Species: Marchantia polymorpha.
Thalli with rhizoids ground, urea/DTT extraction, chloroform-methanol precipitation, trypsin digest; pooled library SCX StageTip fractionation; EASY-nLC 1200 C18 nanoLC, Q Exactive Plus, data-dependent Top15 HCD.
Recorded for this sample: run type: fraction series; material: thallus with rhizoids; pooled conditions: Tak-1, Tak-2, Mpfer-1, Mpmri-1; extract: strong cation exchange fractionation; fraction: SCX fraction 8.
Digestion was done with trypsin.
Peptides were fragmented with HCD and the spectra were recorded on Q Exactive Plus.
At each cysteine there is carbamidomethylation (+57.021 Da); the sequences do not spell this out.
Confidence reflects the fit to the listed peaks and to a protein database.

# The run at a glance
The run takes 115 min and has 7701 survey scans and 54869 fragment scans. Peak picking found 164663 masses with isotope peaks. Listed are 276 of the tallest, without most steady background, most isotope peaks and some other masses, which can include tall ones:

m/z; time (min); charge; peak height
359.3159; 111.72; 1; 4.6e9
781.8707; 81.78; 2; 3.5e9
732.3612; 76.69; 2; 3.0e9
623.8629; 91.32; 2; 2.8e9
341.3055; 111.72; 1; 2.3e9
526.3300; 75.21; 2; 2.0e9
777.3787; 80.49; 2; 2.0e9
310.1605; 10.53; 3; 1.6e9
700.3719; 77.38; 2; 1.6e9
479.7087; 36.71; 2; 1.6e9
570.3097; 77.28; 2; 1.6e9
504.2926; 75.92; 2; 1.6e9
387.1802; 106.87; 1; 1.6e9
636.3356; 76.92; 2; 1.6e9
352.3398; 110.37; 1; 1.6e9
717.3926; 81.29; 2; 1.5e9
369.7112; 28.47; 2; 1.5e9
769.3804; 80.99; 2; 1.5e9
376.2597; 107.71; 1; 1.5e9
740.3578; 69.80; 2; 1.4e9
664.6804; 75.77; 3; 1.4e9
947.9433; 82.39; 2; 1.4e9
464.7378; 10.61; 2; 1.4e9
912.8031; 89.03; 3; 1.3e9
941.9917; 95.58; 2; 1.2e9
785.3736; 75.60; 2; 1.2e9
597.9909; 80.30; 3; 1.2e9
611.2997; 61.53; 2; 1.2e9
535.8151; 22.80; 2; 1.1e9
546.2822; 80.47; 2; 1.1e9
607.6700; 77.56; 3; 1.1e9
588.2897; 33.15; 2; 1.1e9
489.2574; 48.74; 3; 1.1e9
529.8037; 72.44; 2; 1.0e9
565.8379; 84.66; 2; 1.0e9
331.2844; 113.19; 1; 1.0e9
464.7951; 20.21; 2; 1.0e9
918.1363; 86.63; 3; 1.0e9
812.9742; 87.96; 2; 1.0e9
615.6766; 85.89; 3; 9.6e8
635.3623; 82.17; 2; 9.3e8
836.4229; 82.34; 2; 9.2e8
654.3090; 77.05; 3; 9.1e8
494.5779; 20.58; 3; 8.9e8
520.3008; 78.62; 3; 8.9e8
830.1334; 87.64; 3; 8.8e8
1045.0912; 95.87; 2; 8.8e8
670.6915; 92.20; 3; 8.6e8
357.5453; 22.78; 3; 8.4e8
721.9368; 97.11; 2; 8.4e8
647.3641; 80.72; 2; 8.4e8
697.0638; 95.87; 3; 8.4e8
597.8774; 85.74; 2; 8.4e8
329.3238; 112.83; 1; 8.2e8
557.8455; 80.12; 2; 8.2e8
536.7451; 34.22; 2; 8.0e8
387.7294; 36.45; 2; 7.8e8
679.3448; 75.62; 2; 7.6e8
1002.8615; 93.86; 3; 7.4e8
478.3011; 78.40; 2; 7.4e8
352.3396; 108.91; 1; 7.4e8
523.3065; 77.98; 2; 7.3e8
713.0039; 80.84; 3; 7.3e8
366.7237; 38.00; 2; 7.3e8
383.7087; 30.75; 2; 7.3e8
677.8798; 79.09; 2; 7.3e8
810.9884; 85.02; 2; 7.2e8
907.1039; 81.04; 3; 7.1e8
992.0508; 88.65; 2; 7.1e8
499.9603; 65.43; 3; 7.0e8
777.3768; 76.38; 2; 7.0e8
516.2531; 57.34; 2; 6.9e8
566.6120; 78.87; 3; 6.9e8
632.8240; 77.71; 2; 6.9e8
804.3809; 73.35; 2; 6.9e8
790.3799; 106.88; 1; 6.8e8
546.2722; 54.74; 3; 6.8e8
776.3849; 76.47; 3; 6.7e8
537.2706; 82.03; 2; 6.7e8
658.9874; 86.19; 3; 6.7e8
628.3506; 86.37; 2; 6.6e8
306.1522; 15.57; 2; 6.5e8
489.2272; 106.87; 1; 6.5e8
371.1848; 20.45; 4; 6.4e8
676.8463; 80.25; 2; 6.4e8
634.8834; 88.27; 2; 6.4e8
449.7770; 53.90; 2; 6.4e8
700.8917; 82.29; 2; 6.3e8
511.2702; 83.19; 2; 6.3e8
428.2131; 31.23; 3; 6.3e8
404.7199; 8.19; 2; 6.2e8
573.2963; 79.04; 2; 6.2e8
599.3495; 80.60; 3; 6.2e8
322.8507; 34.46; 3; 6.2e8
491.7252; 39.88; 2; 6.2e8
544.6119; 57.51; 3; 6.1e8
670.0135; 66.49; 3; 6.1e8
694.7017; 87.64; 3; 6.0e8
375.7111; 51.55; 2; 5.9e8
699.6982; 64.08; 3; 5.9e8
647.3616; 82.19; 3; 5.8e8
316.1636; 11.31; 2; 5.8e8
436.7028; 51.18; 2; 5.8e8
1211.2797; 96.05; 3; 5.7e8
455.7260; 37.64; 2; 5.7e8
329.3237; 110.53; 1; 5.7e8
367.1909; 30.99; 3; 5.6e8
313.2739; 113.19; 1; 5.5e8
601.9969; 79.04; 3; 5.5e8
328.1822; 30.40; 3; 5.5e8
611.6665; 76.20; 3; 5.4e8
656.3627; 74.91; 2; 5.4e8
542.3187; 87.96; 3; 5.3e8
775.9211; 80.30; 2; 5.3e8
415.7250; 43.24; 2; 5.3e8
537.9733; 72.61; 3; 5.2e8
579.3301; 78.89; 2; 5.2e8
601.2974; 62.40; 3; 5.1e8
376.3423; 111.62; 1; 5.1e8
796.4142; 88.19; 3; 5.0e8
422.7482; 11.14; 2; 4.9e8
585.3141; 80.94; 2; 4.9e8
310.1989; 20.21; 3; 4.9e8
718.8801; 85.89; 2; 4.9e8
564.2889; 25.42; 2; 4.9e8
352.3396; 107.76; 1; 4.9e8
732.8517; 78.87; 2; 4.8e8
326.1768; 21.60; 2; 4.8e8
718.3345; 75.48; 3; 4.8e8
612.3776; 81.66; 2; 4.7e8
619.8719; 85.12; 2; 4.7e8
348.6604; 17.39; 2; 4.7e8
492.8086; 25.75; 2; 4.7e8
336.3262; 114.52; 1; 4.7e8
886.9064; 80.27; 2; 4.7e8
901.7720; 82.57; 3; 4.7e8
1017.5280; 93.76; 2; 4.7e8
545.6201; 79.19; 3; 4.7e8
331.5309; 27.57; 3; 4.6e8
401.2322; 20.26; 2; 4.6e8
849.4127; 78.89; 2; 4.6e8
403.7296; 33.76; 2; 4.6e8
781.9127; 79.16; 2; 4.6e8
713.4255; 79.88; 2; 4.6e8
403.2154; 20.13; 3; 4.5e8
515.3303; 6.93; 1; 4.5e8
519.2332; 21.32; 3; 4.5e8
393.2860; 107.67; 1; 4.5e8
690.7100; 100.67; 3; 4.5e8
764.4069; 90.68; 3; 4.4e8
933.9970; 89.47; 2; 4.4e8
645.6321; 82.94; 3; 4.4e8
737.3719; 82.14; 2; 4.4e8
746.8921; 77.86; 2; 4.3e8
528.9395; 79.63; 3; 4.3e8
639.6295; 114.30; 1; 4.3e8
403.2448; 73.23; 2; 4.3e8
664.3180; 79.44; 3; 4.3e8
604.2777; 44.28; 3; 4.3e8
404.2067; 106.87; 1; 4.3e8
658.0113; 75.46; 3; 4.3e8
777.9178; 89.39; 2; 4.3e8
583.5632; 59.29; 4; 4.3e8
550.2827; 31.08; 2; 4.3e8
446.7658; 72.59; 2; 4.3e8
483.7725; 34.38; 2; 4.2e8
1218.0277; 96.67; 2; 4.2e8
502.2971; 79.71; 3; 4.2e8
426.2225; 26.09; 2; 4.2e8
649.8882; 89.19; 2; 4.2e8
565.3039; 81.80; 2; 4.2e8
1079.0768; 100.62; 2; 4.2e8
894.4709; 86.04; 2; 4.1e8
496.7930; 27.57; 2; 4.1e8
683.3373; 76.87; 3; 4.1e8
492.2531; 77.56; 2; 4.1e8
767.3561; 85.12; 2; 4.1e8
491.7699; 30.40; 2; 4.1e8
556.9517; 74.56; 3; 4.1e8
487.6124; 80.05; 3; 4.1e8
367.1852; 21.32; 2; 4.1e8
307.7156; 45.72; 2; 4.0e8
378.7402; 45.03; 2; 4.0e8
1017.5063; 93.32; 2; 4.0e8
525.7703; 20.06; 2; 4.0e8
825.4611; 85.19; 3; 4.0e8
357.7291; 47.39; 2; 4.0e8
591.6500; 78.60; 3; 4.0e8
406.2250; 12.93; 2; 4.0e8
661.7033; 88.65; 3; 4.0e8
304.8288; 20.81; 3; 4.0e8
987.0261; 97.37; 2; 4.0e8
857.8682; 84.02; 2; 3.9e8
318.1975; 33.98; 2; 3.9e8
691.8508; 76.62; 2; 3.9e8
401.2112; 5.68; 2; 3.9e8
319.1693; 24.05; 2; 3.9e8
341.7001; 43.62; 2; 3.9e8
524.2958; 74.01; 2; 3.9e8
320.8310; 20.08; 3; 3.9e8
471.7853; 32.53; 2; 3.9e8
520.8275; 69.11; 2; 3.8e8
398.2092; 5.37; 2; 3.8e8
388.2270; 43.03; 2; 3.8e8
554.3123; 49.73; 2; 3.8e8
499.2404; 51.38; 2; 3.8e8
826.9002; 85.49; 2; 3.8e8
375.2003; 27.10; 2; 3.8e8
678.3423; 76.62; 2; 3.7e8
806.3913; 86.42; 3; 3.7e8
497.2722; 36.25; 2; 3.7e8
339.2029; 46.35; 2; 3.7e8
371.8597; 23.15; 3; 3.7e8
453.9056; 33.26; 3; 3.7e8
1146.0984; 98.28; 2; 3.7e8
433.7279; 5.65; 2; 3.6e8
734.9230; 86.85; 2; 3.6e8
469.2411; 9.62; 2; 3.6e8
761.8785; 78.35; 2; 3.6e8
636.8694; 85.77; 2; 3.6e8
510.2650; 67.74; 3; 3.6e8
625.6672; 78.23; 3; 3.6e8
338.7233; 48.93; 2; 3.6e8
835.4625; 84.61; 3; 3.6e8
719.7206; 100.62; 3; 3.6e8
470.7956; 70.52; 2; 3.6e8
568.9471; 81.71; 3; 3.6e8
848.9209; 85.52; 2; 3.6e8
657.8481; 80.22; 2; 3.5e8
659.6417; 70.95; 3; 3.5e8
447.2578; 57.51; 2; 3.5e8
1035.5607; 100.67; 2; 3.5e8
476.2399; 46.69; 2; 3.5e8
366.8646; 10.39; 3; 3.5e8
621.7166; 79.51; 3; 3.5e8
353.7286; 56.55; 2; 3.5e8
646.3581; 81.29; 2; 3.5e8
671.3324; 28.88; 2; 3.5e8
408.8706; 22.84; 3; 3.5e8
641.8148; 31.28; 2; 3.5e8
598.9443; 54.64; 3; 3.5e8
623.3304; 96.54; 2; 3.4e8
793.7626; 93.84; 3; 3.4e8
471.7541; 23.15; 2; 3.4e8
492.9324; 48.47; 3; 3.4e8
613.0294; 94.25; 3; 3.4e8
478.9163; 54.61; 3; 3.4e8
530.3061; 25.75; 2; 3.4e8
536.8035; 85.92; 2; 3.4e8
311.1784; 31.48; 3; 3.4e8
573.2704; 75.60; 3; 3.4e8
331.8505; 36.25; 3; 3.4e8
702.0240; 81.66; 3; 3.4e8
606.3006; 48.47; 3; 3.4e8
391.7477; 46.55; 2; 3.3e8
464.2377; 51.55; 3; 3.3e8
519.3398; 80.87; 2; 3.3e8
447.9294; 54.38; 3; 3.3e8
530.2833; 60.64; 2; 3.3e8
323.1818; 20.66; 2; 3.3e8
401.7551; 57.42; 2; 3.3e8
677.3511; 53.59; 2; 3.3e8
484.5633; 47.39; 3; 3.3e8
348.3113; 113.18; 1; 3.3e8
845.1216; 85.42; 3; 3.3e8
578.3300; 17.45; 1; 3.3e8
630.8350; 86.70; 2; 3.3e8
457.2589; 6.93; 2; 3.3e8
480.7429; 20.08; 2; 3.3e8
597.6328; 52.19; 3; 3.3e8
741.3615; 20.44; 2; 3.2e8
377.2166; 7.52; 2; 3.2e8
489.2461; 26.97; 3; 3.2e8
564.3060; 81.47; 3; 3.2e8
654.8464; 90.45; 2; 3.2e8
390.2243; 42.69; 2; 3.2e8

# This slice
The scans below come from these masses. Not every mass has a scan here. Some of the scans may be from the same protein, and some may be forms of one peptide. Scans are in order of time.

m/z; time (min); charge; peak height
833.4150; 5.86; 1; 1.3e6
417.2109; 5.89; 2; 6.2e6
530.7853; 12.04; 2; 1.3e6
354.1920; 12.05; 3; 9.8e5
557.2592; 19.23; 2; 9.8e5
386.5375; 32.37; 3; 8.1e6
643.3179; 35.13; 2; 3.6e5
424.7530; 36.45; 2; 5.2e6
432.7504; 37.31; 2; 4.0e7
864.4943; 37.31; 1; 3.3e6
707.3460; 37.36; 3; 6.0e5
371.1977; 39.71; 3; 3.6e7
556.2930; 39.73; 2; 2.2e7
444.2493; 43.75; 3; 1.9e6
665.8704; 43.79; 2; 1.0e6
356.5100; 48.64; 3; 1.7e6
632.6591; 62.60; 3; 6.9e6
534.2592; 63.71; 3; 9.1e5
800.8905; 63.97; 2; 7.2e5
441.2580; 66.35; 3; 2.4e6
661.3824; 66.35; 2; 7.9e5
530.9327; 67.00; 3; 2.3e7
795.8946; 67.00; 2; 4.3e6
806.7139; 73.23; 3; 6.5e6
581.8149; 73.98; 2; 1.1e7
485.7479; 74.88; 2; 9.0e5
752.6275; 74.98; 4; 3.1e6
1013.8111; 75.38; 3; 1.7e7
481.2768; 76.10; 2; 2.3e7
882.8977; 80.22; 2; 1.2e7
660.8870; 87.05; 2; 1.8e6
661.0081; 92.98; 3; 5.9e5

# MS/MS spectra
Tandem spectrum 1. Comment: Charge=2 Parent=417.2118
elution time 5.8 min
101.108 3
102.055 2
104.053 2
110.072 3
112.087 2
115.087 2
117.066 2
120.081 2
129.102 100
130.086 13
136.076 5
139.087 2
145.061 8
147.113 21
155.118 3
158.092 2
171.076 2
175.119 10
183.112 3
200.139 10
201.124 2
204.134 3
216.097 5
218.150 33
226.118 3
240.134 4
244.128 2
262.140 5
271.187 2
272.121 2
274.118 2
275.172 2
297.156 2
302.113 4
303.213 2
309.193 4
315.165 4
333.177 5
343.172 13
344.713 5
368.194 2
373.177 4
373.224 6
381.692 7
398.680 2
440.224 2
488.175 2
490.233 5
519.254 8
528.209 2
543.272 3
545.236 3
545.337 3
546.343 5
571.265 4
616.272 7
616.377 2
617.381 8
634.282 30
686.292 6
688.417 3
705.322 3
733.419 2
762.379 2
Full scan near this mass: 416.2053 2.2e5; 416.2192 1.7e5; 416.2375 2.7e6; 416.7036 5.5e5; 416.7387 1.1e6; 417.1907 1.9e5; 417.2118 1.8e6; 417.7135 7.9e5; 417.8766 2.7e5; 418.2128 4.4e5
Assignments: 147.113 (y(1) +K), 218.150 (y(2) +A), 333.177 (y(3) +D), 519.254 (y(4) +W), 634.282 (y(5) +D), 762.379 (y(6) +K), 381.692 (y(6)^2+), 200.139 (b(2) +AK), 315.165 (b(3) +D), 616.272 (b(5) +WD), 129.102 (y(1)-H2O), 130.086 (y(1)-NH3), 201.124 (y(2)-NH3), 373.177 (y(6)-NH3^2+), 183.112 (b(2)-NH3), 297.156 (b(3)-H2O), 488.175 (DWDA internal), 545.236 (KDWD internal), 101.108 (immonium K)
Proposed peptide: AKDWDAK (very high, 99%)
From: Uncharacterized protein (AXG93_1112s1170, A0A176WAF6)

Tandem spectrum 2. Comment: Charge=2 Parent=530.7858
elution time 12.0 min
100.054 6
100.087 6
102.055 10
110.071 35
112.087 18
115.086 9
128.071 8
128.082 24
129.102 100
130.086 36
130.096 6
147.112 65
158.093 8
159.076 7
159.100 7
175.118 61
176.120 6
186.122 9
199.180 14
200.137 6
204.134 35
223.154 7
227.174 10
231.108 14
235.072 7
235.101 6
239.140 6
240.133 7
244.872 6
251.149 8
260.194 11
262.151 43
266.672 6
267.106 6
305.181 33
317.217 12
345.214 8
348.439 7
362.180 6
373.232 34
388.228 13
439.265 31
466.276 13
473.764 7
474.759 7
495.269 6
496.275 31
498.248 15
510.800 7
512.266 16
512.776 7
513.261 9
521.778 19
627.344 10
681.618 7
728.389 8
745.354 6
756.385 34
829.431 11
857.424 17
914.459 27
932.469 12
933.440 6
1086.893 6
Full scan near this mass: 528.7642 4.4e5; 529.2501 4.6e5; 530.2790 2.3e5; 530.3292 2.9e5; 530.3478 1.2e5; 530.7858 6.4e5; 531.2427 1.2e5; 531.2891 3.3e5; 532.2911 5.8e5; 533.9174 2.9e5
Assignments: 147.112 (y(1) +K), 204.134 (y(2) +G), 305.181 (y(3) +T), 227.174 (b(2) +IL), 627.344 (b(5) +RDE), 756.385 (b(6) +E), 857.424 (b(7) +T), 914.459 (b(8) +G), 129.102 (y(1)-H2O), 130.086 (y(1)-NH3), 186.122 (y(2)-H2O), 199.180 (a(2)), 728.389 (a(6)), 521.778 (prec-H2O^2+), 102.055 (immonium E), 112.087 (immonium R-NH3)
Proposed peptide: ILRDEETGK (very high, 98%)
From: RRM domain-containing protein (AXG93_412s1230, A0A176VMV3)

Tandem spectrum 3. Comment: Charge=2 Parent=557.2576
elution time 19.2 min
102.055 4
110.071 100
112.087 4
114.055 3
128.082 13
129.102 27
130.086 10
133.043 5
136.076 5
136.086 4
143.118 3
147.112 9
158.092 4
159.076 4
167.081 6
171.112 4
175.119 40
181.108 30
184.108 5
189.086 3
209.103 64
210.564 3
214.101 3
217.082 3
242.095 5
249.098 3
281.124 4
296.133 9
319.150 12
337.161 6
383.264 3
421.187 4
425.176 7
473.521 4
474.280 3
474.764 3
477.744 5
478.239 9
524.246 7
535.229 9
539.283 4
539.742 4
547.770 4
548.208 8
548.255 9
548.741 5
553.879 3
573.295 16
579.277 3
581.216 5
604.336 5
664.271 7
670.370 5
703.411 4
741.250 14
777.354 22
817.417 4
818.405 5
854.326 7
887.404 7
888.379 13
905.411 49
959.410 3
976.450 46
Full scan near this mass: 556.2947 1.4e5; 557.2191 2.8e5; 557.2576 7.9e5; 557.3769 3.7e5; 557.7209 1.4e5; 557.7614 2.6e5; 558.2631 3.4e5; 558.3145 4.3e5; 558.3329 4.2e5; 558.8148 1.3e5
Assignments: 175.119 (y(1) +R), 421.187 (y(3) +MD), 535.229 (y(4) +N), 664.271 (y(5) +E), 777.354 (y(6) +L), 905.411 (y(7) +Q), 976.450 (y(8) +A), 209.103 (b(2) +HA), 337.161 (b(3) +Q), 158.092 (y(1)-NH3), 887.404 (y(7)-H2O), 888.379 (y(7)-NH3), 319.150 (b(3)-H2O), 181.108 (a(2)), 548.255 (prec-H2O^2+), 548.741 (prec-NH3^2+), 102.055 (immonium E), 110.071 (immonium H), 112.087 (immonium R-NH3)
Proposed peptide: HAQLENMDR (very high, 99%)
From: RRM domain-containing protein (AXG93_412s1230, A0A176VMV3)

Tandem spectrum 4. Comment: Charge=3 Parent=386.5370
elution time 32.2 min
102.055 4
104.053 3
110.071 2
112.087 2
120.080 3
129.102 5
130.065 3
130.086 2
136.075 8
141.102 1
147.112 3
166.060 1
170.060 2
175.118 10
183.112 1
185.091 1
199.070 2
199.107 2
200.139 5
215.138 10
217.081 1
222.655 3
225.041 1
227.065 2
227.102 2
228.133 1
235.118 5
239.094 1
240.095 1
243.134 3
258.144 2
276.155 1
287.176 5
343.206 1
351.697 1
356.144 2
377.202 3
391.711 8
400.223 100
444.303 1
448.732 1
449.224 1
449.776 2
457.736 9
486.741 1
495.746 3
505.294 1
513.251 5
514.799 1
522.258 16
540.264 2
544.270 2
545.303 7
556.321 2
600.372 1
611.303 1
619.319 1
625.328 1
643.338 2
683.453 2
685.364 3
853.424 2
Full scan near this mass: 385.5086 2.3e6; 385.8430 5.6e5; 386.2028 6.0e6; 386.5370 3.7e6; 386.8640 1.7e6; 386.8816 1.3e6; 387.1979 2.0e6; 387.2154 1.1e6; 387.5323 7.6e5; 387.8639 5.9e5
Assignments: 175.118 (y(1) +R), 444.303 (y(3) +IR), 222.655 (y(3)^2+), 287.176 (y(4)^2+ +E), 351.697 (y(5)^2+ +E), 400.223 (y(6)^2+ +P), 457.736 (y(7)^2+ +D), 522.258 (y(8)^2+ +E), 243.134 (b(2) +IE), 556.321 (y(4)-NH3), 685.364 (y(5)-NH3), 391.711 (y(6)-NH3^2+), 448.732 (y(7)-H2O^2+), 449.224 (y(7)-NH3^2+), 513.251 (y(8)-H2O^2+), 215.138 (a(2)), 199.107 (PE-CO internal), 227.102 (PE internal), 356.144 (PEE internal), 625.328 (PEEIR internal), 102.055 (immonium E), 112.087 (immonium R-NH3)
Proposed peptide: IEDPEEIRR with an M+1 precursor (very high, 99%)
From: Uncharacterized protein (AXG93_1112s1170, A0A176WAF6)

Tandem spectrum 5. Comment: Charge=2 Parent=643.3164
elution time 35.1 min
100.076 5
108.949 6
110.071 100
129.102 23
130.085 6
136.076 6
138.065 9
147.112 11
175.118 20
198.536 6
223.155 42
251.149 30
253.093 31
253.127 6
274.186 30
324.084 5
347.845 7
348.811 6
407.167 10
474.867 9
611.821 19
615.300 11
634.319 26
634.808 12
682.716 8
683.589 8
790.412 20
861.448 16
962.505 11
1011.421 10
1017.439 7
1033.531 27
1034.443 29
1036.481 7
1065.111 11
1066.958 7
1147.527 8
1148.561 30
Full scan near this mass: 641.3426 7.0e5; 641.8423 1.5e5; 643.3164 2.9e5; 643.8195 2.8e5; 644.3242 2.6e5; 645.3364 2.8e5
Assignments: 175.118 (y(1) +R), 790.412 (y(8)), 861.448 (y(9) +A), 962.505 (y(10) +T), 1033.531 (y(11) +A), 1148.561 (y(12) +D), 253.093 (b(2) +HD), 407.167 (b(4)-H2O), 634.319 (prec-H2O^2+), 634.808 (prec-NH3^2+), 110.071 (immonium H), 136.076 (immonium Y)
Proposed peptide: HDATAGLYAGGPR (high, 95%)
From: Radical SAM core domain-containing protein (AXG93_4875s1500, A0A176WMR3)

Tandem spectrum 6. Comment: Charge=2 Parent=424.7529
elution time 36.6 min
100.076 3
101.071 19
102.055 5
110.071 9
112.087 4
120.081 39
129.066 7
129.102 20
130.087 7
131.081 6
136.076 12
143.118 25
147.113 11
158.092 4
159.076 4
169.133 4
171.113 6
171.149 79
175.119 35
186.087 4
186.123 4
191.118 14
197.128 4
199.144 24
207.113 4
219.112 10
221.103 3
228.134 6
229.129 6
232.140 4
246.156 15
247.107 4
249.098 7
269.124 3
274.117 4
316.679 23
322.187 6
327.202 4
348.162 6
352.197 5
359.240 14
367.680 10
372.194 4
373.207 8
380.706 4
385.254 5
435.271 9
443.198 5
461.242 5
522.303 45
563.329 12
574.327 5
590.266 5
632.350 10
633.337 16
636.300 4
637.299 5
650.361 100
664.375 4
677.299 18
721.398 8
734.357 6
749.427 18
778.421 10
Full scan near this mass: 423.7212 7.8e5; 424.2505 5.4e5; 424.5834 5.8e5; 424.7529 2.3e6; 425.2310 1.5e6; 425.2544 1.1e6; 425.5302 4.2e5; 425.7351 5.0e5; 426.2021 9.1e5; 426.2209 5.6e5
Assignments: 175.119 (y(1) +R), 246.156 (y(2) +A), 359.240 (y(3) +L), 522.303 (y(4) +Y), 650.361 (y(5) +Q), 749.427 (y(6) +V), 199.144 (b(2) +VV), 327.202 (b(3) +Q), 158.092 (y(1)-NH3), 229.129 (y(2)-NH3), 633.337 (y(5)-NH3), 171.149 (a(2)), 228.134 (VQ internal), 101.071 (immonium Q), 112.087 (immonium R-NH3), 136.076 (immonium Y)
Proposed peptide: VVQYLAR (very high, 99%)
From: Exocyst complex component Sec10 (AXG93_1860s1140, A0A176VHB3)
Likely co-fragmented peptide: AGGTQLFR/2 at m/z 425.23, with 129.066 (b(2)), 186.087 (b(3)), 322.187 (y(2)), 435.271 (y(3)), 563.329 (y(4)), 664.375 (y(5)), 721.398 (y(6)), 778.421 (y(7))

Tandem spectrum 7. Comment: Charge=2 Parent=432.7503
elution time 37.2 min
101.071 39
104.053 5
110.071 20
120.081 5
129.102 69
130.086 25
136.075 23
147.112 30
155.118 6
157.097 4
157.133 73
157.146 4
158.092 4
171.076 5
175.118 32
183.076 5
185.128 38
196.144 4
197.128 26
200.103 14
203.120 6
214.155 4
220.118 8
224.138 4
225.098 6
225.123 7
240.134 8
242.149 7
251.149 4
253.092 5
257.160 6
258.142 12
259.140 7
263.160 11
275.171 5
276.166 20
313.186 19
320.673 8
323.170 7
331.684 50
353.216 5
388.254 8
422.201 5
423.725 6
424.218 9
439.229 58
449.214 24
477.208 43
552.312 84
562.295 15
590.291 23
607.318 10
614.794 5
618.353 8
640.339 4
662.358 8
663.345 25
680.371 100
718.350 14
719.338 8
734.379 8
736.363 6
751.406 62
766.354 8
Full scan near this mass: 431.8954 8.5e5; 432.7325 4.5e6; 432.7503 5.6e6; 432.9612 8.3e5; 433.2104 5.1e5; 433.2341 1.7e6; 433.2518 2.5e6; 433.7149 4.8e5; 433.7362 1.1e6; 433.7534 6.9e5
Assignments: 175.118 (y(1) +R), 276.166 (y(2) +T), 439.229 (y(3) +Y), 552.312 (y(4) +L), 680.371 (y(5) +Q), 751.406 (y(6) +A), 185.128 (b(2) +LA), 313.186 (b(3) +Q), 158.092 (y(1)-NH3), 259.140 (y(2)-NH3), 422.201 (y(3)-NH3), 662.358 (y(5)-H2O), 663.345 (y(5)-NH3), 331.684 (y(5)-H2O^2+), 734.379 (y(6)-NH3), 157.133 (a(2)), 200.103 (AQ internal), 214.155 (QL-CO internal), 242.149 (QL internal), 101.071 (immonium Q), 136.075 (immonium Y)
Proposed peptide: LAQLYTR (very high, 99%)
From: Uncharacterized protein (AXG93_1112s1170, A0A176WAF6)

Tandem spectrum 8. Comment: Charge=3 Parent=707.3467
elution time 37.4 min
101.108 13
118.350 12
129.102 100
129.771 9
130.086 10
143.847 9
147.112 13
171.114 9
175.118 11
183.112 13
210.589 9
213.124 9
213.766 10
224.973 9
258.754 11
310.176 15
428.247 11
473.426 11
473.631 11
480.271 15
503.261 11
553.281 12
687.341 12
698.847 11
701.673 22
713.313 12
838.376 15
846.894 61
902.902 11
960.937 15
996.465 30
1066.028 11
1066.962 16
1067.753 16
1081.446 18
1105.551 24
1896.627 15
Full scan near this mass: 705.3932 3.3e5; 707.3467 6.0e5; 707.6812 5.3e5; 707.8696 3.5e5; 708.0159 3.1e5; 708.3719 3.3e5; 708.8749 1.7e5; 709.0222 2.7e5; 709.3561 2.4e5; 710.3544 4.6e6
Assignments: 175.118 (y(1) +R), 1081.446 (y(9)), 713.313 (y(12)^2+ +SEK), 846.894 (y(15)^2+ +PAV), 960.937 (y(17)^2+ +VE), 996.465 (y(18)^2+ +A), 428.247 (b(4)), 838.376 (y(15)-NH3^2+), 902.902 (y(16)-NH3^2+), 183.112 (b(2)-NH3), 101.108 (a(1)), 701.673 (prec-NH3^3+)
Proposed peptide: KAVEPAVSEKDEDQNTFGR (high, 90%)
From: RRM domain-containing protein (AXG93_412s1230, A0A176VMV3)

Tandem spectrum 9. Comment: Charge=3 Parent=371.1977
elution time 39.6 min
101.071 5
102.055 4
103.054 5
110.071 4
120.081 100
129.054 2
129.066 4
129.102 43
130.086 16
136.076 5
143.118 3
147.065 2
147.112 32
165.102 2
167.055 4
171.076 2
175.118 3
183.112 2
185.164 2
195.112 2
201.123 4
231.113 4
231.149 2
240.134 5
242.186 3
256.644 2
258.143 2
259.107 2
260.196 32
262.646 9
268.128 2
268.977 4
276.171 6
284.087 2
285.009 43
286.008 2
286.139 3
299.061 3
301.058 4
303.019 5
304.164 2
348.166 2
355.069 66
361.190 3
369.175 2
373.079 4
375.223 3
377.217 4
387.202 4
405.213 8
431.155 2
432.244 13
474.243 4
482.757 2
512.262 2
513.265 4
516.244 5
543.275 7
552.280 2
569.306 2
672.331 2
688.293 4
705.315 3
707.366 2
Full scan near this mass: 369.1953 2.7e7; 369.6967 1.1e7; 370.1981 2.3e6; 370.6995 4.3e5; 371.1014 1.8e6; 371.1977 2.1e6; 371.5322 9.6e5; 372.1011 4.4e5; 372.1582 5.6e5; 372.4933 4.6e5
Assignments: 147.112 (y(1) +K), 260.196 (y(2) +I), 375.223 (y(3) +D), 432.244 (y(4) +G), 707.366 (y(6) +FQ), 482.757 (y(8)^2+ +KE), 276.171 (b(2) +FK), 405.213 (b(3) +E), 552.280 (b(4) +F), 129.102 (y(1)-H2O), 130.086 (y(1)-NH3), 242.186 (y(2)-H2O), 543.275 (y(5)-NH3), 387.202 (b(3)-H2O), 268.128 (b(4)-NH3^2+), 377.217 (a(3)), 240.134 (KE-H2O internal), 258.143 (KE internal), 286.139 (GDI internal), 101.071 (immonium Q), 102.055 (immonium E), 120.081 (immonium F)
Proposed peptide: FKEFQGDIK (very high, 99%)
From: Uncharacterized protein (AXG93_1112s1170, A0A176WAF6)

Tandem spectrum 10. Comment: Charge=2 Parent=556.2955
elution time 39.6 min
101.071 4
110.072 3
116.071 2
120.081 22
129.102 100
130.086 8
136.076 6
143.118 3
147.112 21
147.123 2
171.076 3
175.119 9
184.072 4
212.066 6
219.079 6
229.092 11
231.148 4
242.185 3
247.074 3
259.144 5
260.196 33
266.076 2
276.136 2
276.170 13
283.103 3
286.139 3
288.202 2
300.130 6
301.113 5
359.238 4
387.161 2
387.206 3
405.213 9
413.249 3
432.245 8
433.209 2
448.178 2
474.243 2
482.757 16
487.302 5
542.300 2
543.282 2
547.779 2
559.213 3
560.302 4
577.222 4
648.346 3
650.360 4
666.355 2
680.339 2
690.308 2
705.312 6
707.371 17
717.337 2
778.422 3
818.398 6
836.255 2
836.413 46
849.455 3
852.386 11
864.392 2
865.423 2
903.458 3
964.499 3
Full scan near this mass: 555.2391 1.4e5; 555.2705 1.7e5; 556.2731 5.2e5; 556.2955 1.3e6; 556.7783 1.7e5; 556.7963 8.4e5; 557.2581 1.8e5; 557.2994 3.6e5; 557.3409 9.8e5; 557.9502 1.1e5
Same neutral mass as scan 9, in a different charge state and at about the same time. The peaks in common include that scan's b(2), b(3), y(1), y(2), y(4), y(6) and y(8)^2+.
Assignments: 147.112 (y(1) +K), 260.196 (y(2) +I), 432.245 (y(4) +GD), 560.302 (y(5) +Q), 707.371 (y(6) +F), 836.413 (y(7) +E), 964.499 (y(8) +K), 482.757 (y(8)^2+), 276.170 (b(2) +FK), 405.213 (b(3) +E), 680.339 (b(5) +FQ), 852.386 (b(7) +GD), 129.102 (y(1)-H2O), 130.086 (y(1)-NH3), 242.185 (y(2)-H2O), 818.398 (y(7)-H2O), 259.144 (b(2)-NH3), 387.206 (b(3)-H2O), 547.779 (prec-NH3^2+), 286.139 (GDI internal), 301.113 (QGD internal), 448.178 (FQGD internal), 101.071 (immonium Q), 120.081 (immonium F)
Proposed peptide: FKEFQGDIK (very high, 99%)
From: Uncharacterized protein (AXG93_1112s1170, A0A176WAF6)

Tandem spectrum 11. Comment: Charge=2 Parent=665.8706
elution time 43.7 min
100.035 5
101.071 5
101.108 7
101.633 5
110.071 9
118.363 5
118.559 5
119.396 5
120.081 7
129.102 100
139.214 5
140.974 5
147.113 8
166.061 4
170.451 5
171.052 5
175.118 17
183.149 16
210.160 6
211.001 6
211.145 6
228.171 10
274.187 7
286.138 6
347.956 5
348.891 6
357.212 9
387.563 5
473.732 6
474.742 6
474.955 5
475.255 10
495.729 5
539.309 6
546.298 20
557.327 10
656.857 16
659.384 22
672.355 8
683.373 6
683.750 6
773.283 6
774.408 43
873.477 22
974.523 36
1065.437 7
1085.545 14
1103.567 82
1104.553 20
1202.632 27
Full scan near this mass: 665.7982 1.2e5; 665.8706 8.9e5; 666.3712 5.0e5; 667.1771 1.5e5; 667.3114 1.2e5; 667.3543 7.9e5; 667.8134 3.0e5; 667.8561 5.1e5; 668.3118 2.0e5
Assignments: 175.118 (y(1) +R), 274.187 (y(2) +V), 546.298 (y(5) +ASN), 659.384 (y(6) +I), 774.408 (y(7) +D), 873.477 (y(8) +V), 974.523 (y(9) +T), 1103.567 (y(10) +E), 1202.632 (y(11) +V), 228.171 (b(2) +KV), 357.212 (b(3) +E), 557.327 (b(5) +TV), 672.355 (b(6) +D), 1085.545 (y(10)-H2O), 210.160 (b(2)-H2O), 211.145 (b(2)-NH3), 101.108 (a(1)), 656.857 (prec-H2O^2+)
Proposed peptide: KVETVDIASNVR (very high, 99%)
From: Phosphatidylinositol transfer protein N-terminal domain-containing protein (Mp_1g00560, A0AAF6AJZ8)

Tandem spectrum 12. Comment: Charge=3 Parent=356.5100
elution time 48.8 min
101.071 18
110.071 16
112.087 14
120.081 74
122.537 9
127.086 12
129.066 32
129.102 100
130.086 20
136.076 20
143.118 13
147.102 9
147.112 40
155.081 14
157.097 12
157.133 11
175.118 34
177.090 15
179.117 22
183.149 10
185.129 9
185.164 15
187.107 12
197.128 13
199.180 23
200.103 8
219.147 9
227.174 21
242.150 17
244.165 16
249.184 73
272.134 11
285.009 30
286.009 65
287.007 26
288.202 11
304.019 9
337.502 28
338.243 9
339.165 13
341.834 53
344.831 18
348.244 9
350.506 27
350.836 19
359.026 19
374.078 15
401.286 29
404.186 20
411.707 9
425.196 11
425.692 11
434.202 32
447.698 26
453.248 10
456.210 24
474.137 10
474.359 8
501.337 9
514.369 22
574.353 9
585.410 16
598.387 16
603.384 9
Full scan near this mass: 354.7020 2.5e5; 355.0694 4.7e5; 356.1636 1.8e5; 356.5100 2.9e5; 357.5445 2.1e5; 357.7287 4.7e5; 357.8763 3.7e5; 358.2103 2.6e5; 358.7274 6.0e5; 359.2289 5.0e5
Assignments: no assignments
Proposed peptide: unidentified

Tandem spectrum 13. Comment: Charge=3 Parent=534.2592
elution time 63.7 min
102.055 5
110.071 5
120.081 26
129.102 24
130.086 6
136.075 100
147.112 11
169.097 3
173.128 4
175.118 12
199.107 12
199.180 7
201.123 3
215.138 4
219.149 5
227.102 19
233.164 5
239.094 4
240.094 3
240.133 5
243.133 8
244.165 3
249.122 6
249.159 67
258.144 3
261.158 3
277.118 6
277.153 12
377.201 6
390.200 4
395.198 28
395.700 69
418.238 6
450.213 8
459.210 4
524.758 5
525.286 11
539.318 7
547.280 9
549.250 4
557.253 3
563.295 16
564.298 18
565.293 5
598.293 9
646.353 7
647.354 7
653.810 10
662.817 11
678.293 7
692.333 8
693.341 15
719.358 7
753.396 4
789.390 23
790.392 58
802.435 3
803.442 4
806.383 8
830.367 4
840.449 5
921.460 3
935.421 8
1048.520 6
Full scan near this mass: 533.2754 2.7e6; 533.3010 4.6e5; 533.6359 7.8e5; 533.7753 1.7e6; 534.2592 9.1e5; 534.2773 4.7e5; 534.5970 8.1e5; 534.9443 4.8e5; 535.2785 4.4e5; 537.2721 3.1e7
Assignments: 147.112 (y(1) +K), 377.201 (y(3) +TE), 549.250 (y(5) +GD), 678.293 (y(6) +E), 806.383 (y(7) +K), 935.421 (y(8) +E), 1048.520 (y(9) +I), 524.758 (y(9)^2+), 598.293 (y(10)^2+ +F), 662.817 (y(11)^2+ +E), 719.358 (y(12)^2+ +L), 277.153 (b(2) +YL), 129.102 (y(1)-H2O), 130.086 (y(1)-NH3), 258.144 (y(2)-H2O), 459.210 (y(8)-H2O^2+), 653.810 (y(11)-H2O^2+), 249.159 (a(2)), 390.200 (LEF internal), 102.055 (immonium E), 120.081 (immonium F), 136.075 (immonium Y)
Proposed peptide: YLEFIEKEGDTEK (high, 90%)
From: Uncharacterized protein (AXG93_1112s1170, A0A176WAF6)

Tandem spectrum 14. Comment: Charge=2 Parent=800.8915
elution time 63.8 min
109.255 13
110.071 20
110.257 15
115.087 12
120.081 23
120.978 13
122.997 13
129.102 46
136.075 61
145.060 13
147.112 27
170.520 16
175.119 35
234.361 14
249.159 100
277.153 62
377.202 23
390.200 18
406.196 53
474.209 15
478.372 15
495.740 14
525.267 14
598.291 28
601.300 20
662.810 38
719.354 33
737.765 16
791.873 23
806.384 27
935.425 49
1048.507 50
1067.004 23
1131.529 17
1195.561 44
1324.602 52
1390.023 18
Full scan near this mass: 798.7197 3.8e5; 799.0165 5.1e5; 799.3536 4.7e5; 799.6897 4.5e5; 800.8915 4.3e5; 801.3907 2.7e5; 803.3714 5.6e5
The same neutral mass as scan 13, in a different charge state and at about the same time. Shared peaks include that scan's y(1), y(3), y(7), y(8), y(9), y(10)^2+, y(11)^2+ and y(12)^2+.
Assignments: 147.112 (y(1) +K), 377.202 (y(3) +TE), 806.384 (y(7)), 935.425 (y(8) +E), 1048.507 (y(9) +I), 1195.561 (y(10) +F), 598.291 (y(10)^2+), 1324.602 (y(11) +E), 662.810 (y(11)^2+), 719.354 (y(12)^2+ +L), 277.153 (b(2) +YL), 406.196 (b(3) +E), 129.102 (y(1)-H2O), 474.209 (y(4)-H2O), 249.159 (a(2)), 791.873 (prec-H2O^2+), 390.200 (LEF internal), 120.081 (immonium F), 136.075 (immonium Y)
Proposed peptide: YLEFIEKEGDTEK (very high, 99%)
From: Uncharacterized protein (AXG93_1112s1170, A0A176WAF6)

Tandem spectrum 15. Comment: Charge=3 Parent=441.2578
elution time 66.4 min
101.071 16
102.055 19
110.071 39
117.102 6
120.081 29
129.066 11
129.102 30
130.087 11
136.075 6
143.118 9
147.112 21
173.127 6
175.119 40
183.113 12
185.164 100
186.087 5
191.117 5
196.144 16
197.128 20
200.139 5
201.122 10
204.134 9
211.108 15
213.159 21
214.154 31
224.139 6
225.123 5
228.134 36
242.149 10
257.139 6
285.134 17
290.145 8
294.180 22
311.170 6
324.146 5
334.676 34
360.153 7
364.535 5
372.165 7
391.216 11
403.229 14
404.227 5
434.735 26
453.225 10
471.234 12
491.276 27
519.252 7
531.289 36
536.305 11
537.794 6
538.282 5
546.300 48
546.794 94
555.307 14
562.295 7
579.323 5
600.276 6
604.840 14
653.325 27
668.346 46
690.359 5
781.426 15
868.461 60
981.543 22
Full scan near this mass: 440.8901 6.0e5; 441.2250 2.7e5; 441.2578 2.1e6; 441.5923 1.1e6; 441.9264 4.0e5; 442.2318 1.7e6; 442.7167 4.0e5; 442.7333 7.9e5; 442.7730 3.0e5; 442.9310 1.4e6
Assignments: 175.119 (y(1) +R), 290.145 (y(2) +D), 403.229 (y(3) +L), 531.289 (y(4) +Q), 668.346 (y(5) +H), 334.676 (y(5)^2+), 781.426 (y(6) +L), 391.216 (y(6)^2+), 868.461 (y(7) +S), 434.735 (y(7)^2+), 981.543 (y(8) +I), 491.276 (y(8)^2+), 555.307 (y(9)^2+ +Q), 604.840 (y(10)^2+ +V), 213.159 (b(2) +IV), 257.139 (y(4)-H2O^2+), 546.300 (y(9)-H2O^2+), 546.794 (y(9)-NH3^2+), 185.164 (a(2)), 173.127 (IS-CO internal), 183.113 (IS-H2O internal), 200.139 (VQ-CO internal), 201.122 (IS internal), 214.154 (QI-CO internal), 228.134 (VQ internal), 242.149 (QI internal), 101.071 (immonium Q), 110.071 (immonium H)
Proposed peptide: IVQISLHQLDR (very high, 99%)
From: Uncharacterized protein (AXG93_1112s1170, A0A176WAF6)

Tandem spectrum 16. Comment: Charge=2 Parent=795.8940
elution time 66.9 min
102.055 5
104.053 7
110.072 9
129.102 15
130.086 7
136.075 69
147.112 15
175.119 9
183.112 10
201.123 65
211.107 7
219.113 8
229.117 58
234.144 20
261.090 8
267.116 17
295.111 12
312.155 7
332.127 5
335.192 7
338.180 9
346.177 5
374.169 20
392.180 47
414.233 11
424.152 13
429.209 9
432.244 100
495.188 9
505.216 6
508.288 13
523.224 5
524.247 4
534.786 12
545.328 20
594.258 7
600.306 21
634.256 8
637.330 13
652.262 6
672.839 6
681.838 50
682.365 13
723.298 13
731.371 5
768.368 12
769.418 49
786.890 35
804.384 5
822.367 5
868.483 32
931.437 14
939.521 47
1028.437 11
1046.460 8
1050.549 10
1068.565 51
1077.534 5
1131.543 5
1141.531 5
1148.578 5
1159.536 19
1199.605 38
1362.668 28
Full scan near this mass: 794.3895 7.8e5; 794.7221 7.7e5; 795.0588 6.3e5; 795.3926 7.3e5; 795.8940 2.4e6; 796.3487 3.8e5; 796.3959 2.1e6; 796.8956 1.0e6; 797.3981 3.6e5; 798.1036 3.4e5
Assignments: 147.112 (y(1) +K), 234.144 (y(2) +S), 335.192 (y(3) +T), 432.244 (y(4) +P), 545.328 (y(5) +L), 769.418 (y(7) +SH), 868.483 (y(8) +V), 939.521 (y(9) +A), 1068.565 (y(10) +E), 534.786 (y(10)^2+), 1199.605 (y(11) +M), 600.306 (y(11)^2+), 1362.668 (y(12) +Y), 681.838 (y(12)^2+), 731.371 (y(13)^2+ +V), 229.117 (b(2) +EV), 392.180 (b(3) +Y), 523.224 (b(4) +M), 652.262 (b(5) +E), 723.298 (b(6) +A), 822.367 (b(7) +V), 1046.460 (b(9) +SH), 1159.536 (b(10) +L), 129.102 (y(1)-H2O), 130.086 (y(1)-NH3), 414.233 (y(4)-H2O), 1050.549 (y(10)-H2O), 211.107 (b(2)-H2O), 374.169 (b(3)-H2O), 634.256 (b(5)-H2O), 1028.437 (b(9)-H2O), 1141.531 (b(10)-H2O), 102.055 (a(1)), 201.123 (a(2)), 1131.543 (a(10)), 786.890 (prec-H2O^2+), 261.090 (ME internal), 267.116 (YM-CO internal), 295.111 (YM internal), 332.127 (MEA internal), 338.180 (SHL internal), 424.152 (YME internal), 495.188 (YMEA internal), 104.053 (immonium M), 110.072 (immonium H), 136.075 (immonium Y)
Proposed peptide: EVYMEAVSHLPTSK (very high, 99%)
From: Uncharacterized protein (AXG93_1112s1170, A0A176WAF6)

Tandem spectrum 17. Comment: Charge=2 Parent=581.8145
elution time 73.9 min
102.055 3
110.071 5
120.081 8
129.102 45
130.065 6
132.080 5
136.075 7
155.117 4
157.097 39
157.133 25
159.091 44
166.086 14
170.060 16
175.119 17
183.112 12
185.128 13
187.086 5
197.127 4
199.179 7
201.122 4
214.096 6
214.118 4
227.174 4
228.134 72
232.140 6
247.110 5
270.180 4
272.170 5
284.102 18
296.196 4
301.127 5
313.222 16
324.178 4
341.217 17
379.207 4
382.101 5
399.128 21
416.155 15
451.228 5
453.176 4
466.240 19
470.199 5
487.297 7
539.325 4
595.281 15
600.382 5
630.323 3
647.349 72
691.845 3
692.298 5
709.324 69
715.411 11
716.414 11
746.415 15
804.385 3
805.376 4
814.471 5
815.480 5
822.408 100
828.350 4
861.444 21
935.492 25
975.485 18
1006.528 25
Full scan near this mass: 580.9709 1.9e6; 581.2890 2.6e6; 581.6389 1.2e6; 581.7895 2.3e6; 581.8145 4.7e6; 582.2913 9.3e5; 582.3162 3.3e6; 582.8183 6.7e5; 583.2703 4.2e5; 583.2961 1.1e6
Assignments: 175.119 (y(1) +R), 232.140 (y(2) +G), 379.207 (y(3) +F), 466.240 (y(4) +S), 595.281 (y(5) +E), 709.324 (y(6) +N), 822.408 (y(7) +L), 935.492 (y(8) +I), 1006.528 (y(9) +A), 157.097 (b(2) +GV), 228.134 (b(3) +A), 341.217 (b(4) +I), 692.298 (y(6)-NH3), 805.376 (y(7)-NH3), 129.102 (a(2)), 313.222 (a(4)), 157.133 (AI-CO internal), 185.128 (AI internal), 199.179 (IL-CO internal), 227.174 (IL internal), 102.055 (immonium E), 120.081 (immonium F)
Proposed peptide: GVAILNESFGR (very high, 99%)
From: Exocyst complex component Sec10 (AXG93_1860s1140, A0A176VHB3)

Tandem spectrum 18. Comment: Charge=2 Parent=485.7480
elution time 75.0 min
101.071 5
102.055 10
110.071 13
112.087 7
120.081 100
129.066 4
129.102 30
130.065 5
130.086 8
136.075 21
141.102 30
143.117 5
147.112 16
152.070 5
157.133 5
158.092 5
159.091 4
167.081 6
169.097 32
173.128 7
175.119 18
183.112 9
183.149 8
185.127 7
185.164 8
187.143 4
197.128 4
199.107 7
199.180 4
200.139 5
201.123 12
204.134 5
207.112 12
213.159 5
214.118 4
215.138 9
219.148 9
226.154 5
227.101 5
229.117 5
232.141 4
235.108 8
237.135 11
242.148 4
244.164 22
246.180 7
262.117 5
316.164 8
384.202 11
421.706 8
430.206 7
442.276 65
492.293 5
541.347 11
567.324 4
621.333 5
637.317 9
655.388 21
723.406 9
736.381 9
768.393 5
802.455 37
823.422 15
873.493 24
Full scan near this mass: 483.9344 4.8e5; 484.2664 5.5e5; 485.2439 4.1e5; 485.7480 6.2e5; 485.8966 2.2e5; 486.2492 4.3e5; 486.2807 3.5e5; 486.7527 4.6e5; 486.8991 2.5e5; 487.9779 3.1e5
Assignments: 147.112 (y(1) +K), 246.180 (y(2) +V), 637.317 (y(5) +FDE), 736.381 (y(6) +V), 823.422 (y(7) +S), 235.108 (b(2) +FS), 129.102 (y(1)-H2O), 130.086 (y(1)-NH3), 316.164 (b(3)-H2O), 207.112 (a(2)), 102.055 (immonium E), 120.081 (immonium F)
Proposed peptide: FSVFDEVK (very high, 99%)
From: Radical SAM core domain-containing protein (AXG93_4875s1500, A0A176WMR3)

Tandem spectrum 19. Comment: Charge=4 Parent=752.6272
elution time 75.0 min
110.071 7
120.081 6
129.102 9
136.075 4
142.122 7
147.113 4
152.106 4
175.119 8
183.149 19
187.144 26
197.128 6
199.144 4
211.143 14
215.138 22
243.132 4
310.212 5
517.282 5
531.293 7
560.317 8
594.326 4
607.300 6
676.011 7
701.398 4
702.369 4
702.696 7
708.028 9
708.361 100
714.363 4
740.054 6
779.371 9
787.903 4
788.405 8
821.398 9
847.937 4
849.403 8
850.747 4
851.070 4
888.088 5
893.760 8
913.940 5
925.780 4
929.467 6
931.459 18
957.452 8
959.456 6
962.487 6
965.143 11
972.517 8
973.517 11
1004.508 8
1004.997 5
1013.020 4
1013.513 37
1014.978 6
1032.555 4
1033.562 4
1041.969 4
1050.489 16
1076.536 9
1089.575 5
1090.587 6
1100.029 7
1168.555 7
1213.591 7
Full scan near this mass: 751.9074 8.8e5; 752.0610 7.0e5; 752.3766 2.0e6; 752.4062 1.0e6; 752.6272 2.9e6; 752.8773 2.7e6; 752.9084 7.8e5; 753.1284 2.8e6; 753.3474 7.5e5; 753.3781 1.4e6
Assignments: 175.119 (y(1) +R), 560.317 (y(5)), 849.403 (y(8) +SSD), 962.487 (y(9) +L), 1076.536 (y(10) +N), 1213.591 (y(11) +H), 607.300 (y(11)^2+), 821.398 (y(15)^2+), 913.940 (y(17)^2+ +GQ), 957.452 (y(18)^2+ +S), 1014.978 (y(19)^2+ +D), 1050.489 (y(20)^2+ +A), 1100.029 (y(21)^2+ +V), 1168.555 (y(22)^2+ +H), 779.371 (y(22)^3+), 850.747 (y(24)^3+ +TI), 893.760 (y(25)^3+ +E), 931.459 (y(26)^3+ +I), 965.143 (y(27)^3+ +T), 215.138 (b(2) +LT), 1041.969 (y(20)-NH3^2+), 197.128 (b(2)-H2O), 310.212 (b(3)-H2O), 187.144 (a(2)), 110.071 (immonium H)
Proposed peptide: LTIETIHVADSGQSQNVHNLSSDALNSR with an M+1 precursor (very high, 99%)
From: Phosphatidylinositol transfer protein N-terminal domain-containing protein (Mp_1g00560, A0AAF6AJZ8)

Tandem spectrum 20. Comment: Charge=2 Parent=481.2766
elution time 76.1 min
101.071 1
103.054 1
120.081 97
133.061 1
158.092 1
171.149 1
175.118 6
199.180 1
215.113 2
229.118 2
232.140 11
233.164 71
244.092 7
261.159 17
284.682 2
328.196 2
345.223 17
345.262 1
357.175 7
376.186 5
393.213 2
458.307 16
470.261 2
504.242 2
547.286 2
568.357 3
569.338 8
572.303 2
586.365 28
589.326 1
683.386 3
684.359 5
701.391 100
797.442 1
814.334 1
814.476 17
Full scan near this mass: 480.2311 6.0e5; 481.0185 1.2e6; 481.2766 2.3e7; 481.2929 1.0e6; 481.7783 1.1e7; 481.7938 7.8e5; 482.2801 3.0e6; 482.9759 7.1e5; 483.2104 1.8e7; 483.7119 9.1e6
Assignments: 175.118 (y(1) +R), 232.140 (y(2) +G), 345.223 (y(3) +I), 458.307 (y(4) +I), 586.365 (y(5) +Q), 701.391 (y(6) +D), 814.476 (y(7) +L), 261.159 (b(2) +FL), 376.186 (b(3) +D), 504.242 (b(4) +Q), 158.092 (y(1)-NH3), 215.113 (y(2)-NH3), 328.196 (y(3)-NH3), 569.338 (y(5)-NH3), 683.386 (y(6)-H2O), 684.359 (y(6)-NH3), 797.442 (y(7)-NH3), 233.164 (a(2)), 229.118 (LD internal), 244.092 (DQ internal), 357.175 (LDQ internal), 470.261 (LDQI internal), 101.071 (immonium Q), 120.081 (immonium F)
Proposed peptide: FLDQIIGR (very high, 99%)
From: Uncharacterized protein (AXG93_1112s1170, A0A176WAF6)

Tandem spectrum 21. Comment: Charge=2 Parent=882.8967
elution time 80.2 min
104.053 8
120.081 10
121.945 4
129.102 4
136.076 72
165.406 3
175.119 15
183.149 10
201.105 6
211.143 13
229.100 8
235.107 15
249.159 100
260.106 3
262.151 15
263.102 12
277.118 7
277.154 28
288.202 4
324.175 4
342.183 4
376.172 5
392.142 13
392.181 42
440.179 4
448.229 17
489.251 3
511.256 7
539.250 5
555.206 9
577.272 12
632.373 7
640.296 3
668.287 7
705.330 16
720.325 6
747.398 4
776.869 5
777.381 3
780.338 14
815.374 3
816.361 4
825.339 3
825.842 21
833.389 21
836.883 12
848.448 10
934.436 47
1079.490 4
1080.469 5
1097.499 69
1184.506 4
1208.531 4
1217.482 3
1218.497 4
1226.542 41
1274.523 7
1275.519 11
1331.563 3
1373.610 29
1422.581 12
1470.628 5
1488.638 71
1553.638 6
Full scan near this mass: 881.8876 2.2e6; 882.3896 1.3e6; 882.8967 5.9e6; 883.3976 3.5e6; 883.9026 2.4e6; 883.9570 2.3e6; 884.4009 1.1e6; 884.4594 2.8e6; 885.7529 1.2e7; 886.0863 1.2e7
Assignments: 175.119 (y(1) +R), 262.151 (y(2) +S), 448.229 (y(3) +W), 577.272 (y(4) +E), 705.330 (y(5) +Q), 833.389 (y(6) +Q), 934.436 (y(7) +T), 1097.499 (y(8) +Y), 1226.542 (y(9) +E), 1373.610 (y(10) +F), 1488.638 (y(11) +D), 277.154 (b(2) +YI), 392.181 (b(3) +D), 539.250 (b(4) +F), 668.287 (b(5) +E), 815.374 (y(6)-H2O), 816.361 (y(6)-NH3), 1079.490 (y(8)-H2O), 1080.469 (y(8)-NH3), 1208.531 (y(9)-H2O), 1470.628 (y(11)-H2O), 249.159 (a(2)), 511.256 (a(4)), 640.296 (a(5)), 235.107 (DF-CO internal), 263.102 (DF internal), 277.118 (FE internal), 392.142 (DFE internal), 440.179 (FEY internal), 555.206 (DFEY internal), 120.081 (immonium F), 136.076 (immonium Y)
Proposed peptide: YIDFEYTQQEWSR (very high, 99%)
From: Uncharacterized protein (AXG93_1112s1170, A0A176WAF6)

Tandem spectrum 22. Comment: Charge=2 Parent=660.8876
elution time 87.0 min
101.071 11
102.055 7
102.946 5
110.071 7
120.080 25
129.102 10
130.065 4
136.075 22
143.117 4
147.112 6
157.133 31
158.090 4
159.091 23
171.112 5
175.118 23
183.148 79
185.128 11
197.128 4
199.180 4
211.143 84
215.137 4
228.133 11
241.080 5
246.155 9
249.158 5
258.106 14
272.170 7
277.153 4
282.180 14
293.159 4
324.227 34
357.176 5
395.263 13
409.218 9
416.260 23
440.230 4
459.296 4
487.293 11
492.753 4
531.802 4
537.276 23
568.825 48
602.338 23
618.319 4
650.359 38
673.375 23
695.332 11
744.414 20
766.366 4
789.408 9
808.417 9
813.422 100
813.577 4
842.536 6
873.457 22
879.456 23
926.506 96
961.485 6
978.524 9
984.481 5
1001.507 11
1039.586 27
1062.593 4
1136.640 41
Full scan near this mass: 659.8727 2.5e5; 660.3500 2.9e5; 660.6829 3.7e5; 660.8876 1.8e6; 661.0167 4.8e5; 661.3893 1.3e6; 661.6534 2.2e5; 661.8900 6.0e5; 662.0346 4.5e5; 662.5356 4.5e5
Assignments: 175.118 (y(1) +R), 246.155 (y(2) +A), 409.218 (y(3) +Y), 537.276 (y(4) +Q), 650.359 (y(5) +I), 813.422 (y(6) +Y), 926.506 (y(7) +L), 1039.586 (y(8) +L), 1136.640 (y(9) +P), 568.825 (y(9)^2+), 185.128 (b(2) +AL), 282.180 (b(3) +P), 395.263 (b(4) +L), 158.090 (y(1)-NH3), 157.133 (a(2)), 183.148 (LP-CO internal), 211.143 (LP internal), 249.158 (LY-CO internal), 277.153 (LY internal), 324.227 (LPL internal), 487.293 (PLLY internal), 101.071 (immonium Q), 136.075 (immonium Y)
Proposed peptide: ALPLLYIQYAR (very high, 99%)
From: Uncharacterized protein (AXG93_1112s1170, A0A176WAF6)

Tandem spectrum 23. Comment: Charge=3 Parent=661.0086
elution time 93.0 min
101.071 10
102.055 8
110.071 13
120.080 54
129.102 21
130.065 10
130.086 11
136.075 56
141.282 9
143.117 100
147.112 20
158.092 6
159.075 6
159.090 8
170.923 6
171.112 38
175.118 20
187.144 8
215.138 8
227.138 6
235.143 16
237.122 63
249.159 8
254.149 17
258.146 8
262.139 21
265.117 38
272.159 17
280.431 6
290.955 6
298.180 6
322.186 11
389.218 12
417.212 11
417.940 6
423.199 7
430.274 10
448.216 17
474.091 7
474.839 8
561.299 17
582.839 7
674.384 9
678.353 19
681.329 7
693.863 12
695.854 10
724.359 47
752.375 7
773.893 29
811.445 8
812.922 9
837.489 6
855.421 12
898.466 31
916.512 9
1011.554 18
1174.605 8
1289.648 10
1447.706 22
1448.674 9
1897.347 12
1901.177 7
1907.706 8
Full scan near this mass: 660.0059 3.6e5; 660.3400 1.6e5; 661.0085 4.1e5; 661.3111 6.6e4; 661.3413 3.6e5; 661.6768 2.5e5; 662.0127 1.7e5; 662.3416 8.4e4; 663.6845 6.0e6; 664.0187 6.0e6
Assignments: 147.112 (y(1) +K), 262.139 (y(2) +D), 448.216 (y(3) +W), 561.299 (y(4) +L), 674.384 (y(5) +L), 811.445 (y(6) +H), 898.466 (y(7) +S), 1011.554 (y(8) +L), 1174.605 (y(9) +Y), 1289.648 (y(10) +D), 695.854 (y(11)^2+ +T), 1447.706 (y(12) +G), 724.359 (y(12)^2+), 773.893 (y(13)^2+ +V), 855.421 (y(14)^2+ +Y), 171.112 (b(2) +GI), 272.159 (b(3) +T), 129.102 (y(1)-H2O), 130.086 (y(1)-NH3), 254.149 (b(3)-H2O), 417.212 (b(4)-H2O), 143.117 (a(2)), 159.075 (GT internal), 187.144 (IT-CO internal), 215.138 (IT internal), 237.122 (TY-CO internal), 265.117 (TY internal), 110.071 (immonium H), 136.075 (immonium Y), 159.090 (immonium W)
Proposed peptide: GITYVGTDYLSHLLWDK (very high, 99%)
From: Uncharacterized protein (AXG93_1112s1170, A0A176WAF6)

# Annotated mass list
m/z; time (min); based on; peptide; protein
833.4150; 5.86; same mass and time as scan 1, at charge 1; AKDWDAK; Uncharacterized protein (A0A176WAF6)
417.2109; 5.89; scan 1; AKDWDAK; Uncharacterized protein (A0A176WAF6)
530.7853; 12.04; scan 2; ILRDEETGK; RRM domain-containing protein (A0A176VMV3)
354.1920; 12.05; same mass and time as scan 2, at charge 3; ILRDEETGK; RRM domain-containing protein (A0A176VMV3)
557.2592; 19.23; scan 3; HAQLENMDR; RRM domain-containing protein (A0A176VMV3)
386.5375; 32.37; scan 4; IEDPEEIRR with an M+1 precursor; Uncharacterized protein (A0A176WAF6)
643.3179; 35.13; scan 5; HDATAGLYAGGPR; Radical SAM core domain-containing protein (A0A176WMR3)
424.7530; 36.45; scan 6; VVQYLAR; Exocyst complex component Sec10 (A0A176VHB3)
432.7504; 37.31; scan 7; LAQLYTR; Uncharacterized protein (A0A176WAF6)
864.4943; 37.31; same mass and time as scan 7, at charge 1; LAQLYTR; Uncharacterized protein (A0A176WAF6)
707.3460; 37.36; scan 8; KAVEPAVSEKDEDQNTFGR; RRM domain-containing protein (A0A176VMV3)
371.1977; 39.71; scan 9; FKEFQGDIK; Uncharacterized protein (A0A176WAF6)
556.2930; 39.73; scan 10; FKEFQGDIK; Uncharacterized protein (A0A176WAF6)
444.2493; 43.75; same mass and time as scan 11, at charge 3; KVETVDIASNVR; Phosphatidylinositol transfer protein N-terminal domain-containing protein (A0AAF6AJZ8)
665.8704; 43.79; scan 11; KVETVDIASNVR; Phosphatidylinositol transfer protein N-terminal domain-containing protein (A0AAF6AJZ8)
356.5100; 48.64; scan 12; unknown; -
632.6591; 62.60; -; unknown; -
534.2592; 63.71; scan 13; YLEFIEKEGDTEK; Uncharacterized protein (A0A176WAF6)
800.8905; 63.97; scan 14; YLEFIEKEGDTEK; Uncharacterized protein (A0A176WAF6)
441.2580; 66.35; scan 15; IVQISLHQLDR; Uncharacterized protein (A0A176WAF6)
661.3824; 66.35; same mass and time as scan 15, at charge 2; IVQISLHQLDR; Uncharacterized protein (A0A176WAF6)
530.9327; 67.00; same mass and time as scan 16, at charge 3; EVYMEAVSHLPTSK; Uncharacterized protein (A0A176WAF6)
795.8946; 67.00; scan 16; EVYMEAVSHLPTSK; Uncharacterized protein (A0A176WAF6)
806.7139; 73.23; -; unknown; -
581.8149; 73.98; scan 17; GVAILNESFGR; Exocyst complex component Sec10 (A0A176VHB3)
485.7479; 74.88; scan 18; FSVFDEVK; Radical SAM core domain-containing protein (A0A176WMR3)
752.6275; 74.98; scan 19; LTIETIHVADSGQSQNVHNLSSDALNSR with an M+1 precursor; Phosphatidylinositol transfer protein N-terminal domain-containing protein (A0AAF6AJZ8)
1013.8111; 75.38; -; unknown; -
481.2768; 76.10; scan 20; FLDQIIGR; Uncharacterized protein (A0A176WAF6)
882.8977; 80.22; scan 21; YIDFEYTQQEWSR; Uncharacterized protein (A0A176WAF6)
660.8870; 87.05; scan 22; ALPLLYIQYAR; Uncharacterized protein (A0A176WAF6)
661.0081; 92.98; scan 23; GITYVGTDYLSHLLWDK; Uncharacterized protein (A0A176WAF6)

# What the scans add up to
- Scans 1, 4, 7, 9, 10, 13, 14, 15, 16, 20, 21, 22 and 23: 11 peptides of Uncharacterized protein (AXG93_1112s1170, A0A176WAF6). These scans cover residues 271-279, 284-331, 409-415, 444-456, 516-524, 580-598 and 604-617 of its 865 residues.
- Scans 2, 3 and 8: 3 peptides of RRM domain-containing protein (AXG93_412s1230, A0A176VMV3). These scans cover residues 636-644, 711-729 and 924-932 of its 1242 residues.
- Scans 5 and 18: 2 peptides of Radical SAM core domain-containing protein (AXG93_4875s1500, A0A176WMR3). These scans cover residues 6-13 and 99-111 of its 383 residues.
- Scans 6 and 17: 2 peptides of Exocyst complex component Sec10 (AXG93_1860s1140, A0A176VHB3). These scans cover residues 229-239 and 831-837 of its 963 residues.
- Scans 11 and 19: 2 peptides of Phosphatidylinositol transfer protein N-terminal domain-containing protein (Mp_1g00560, A0AAF6AJZ8). These scans cover residues 97-136 of its 317 residues.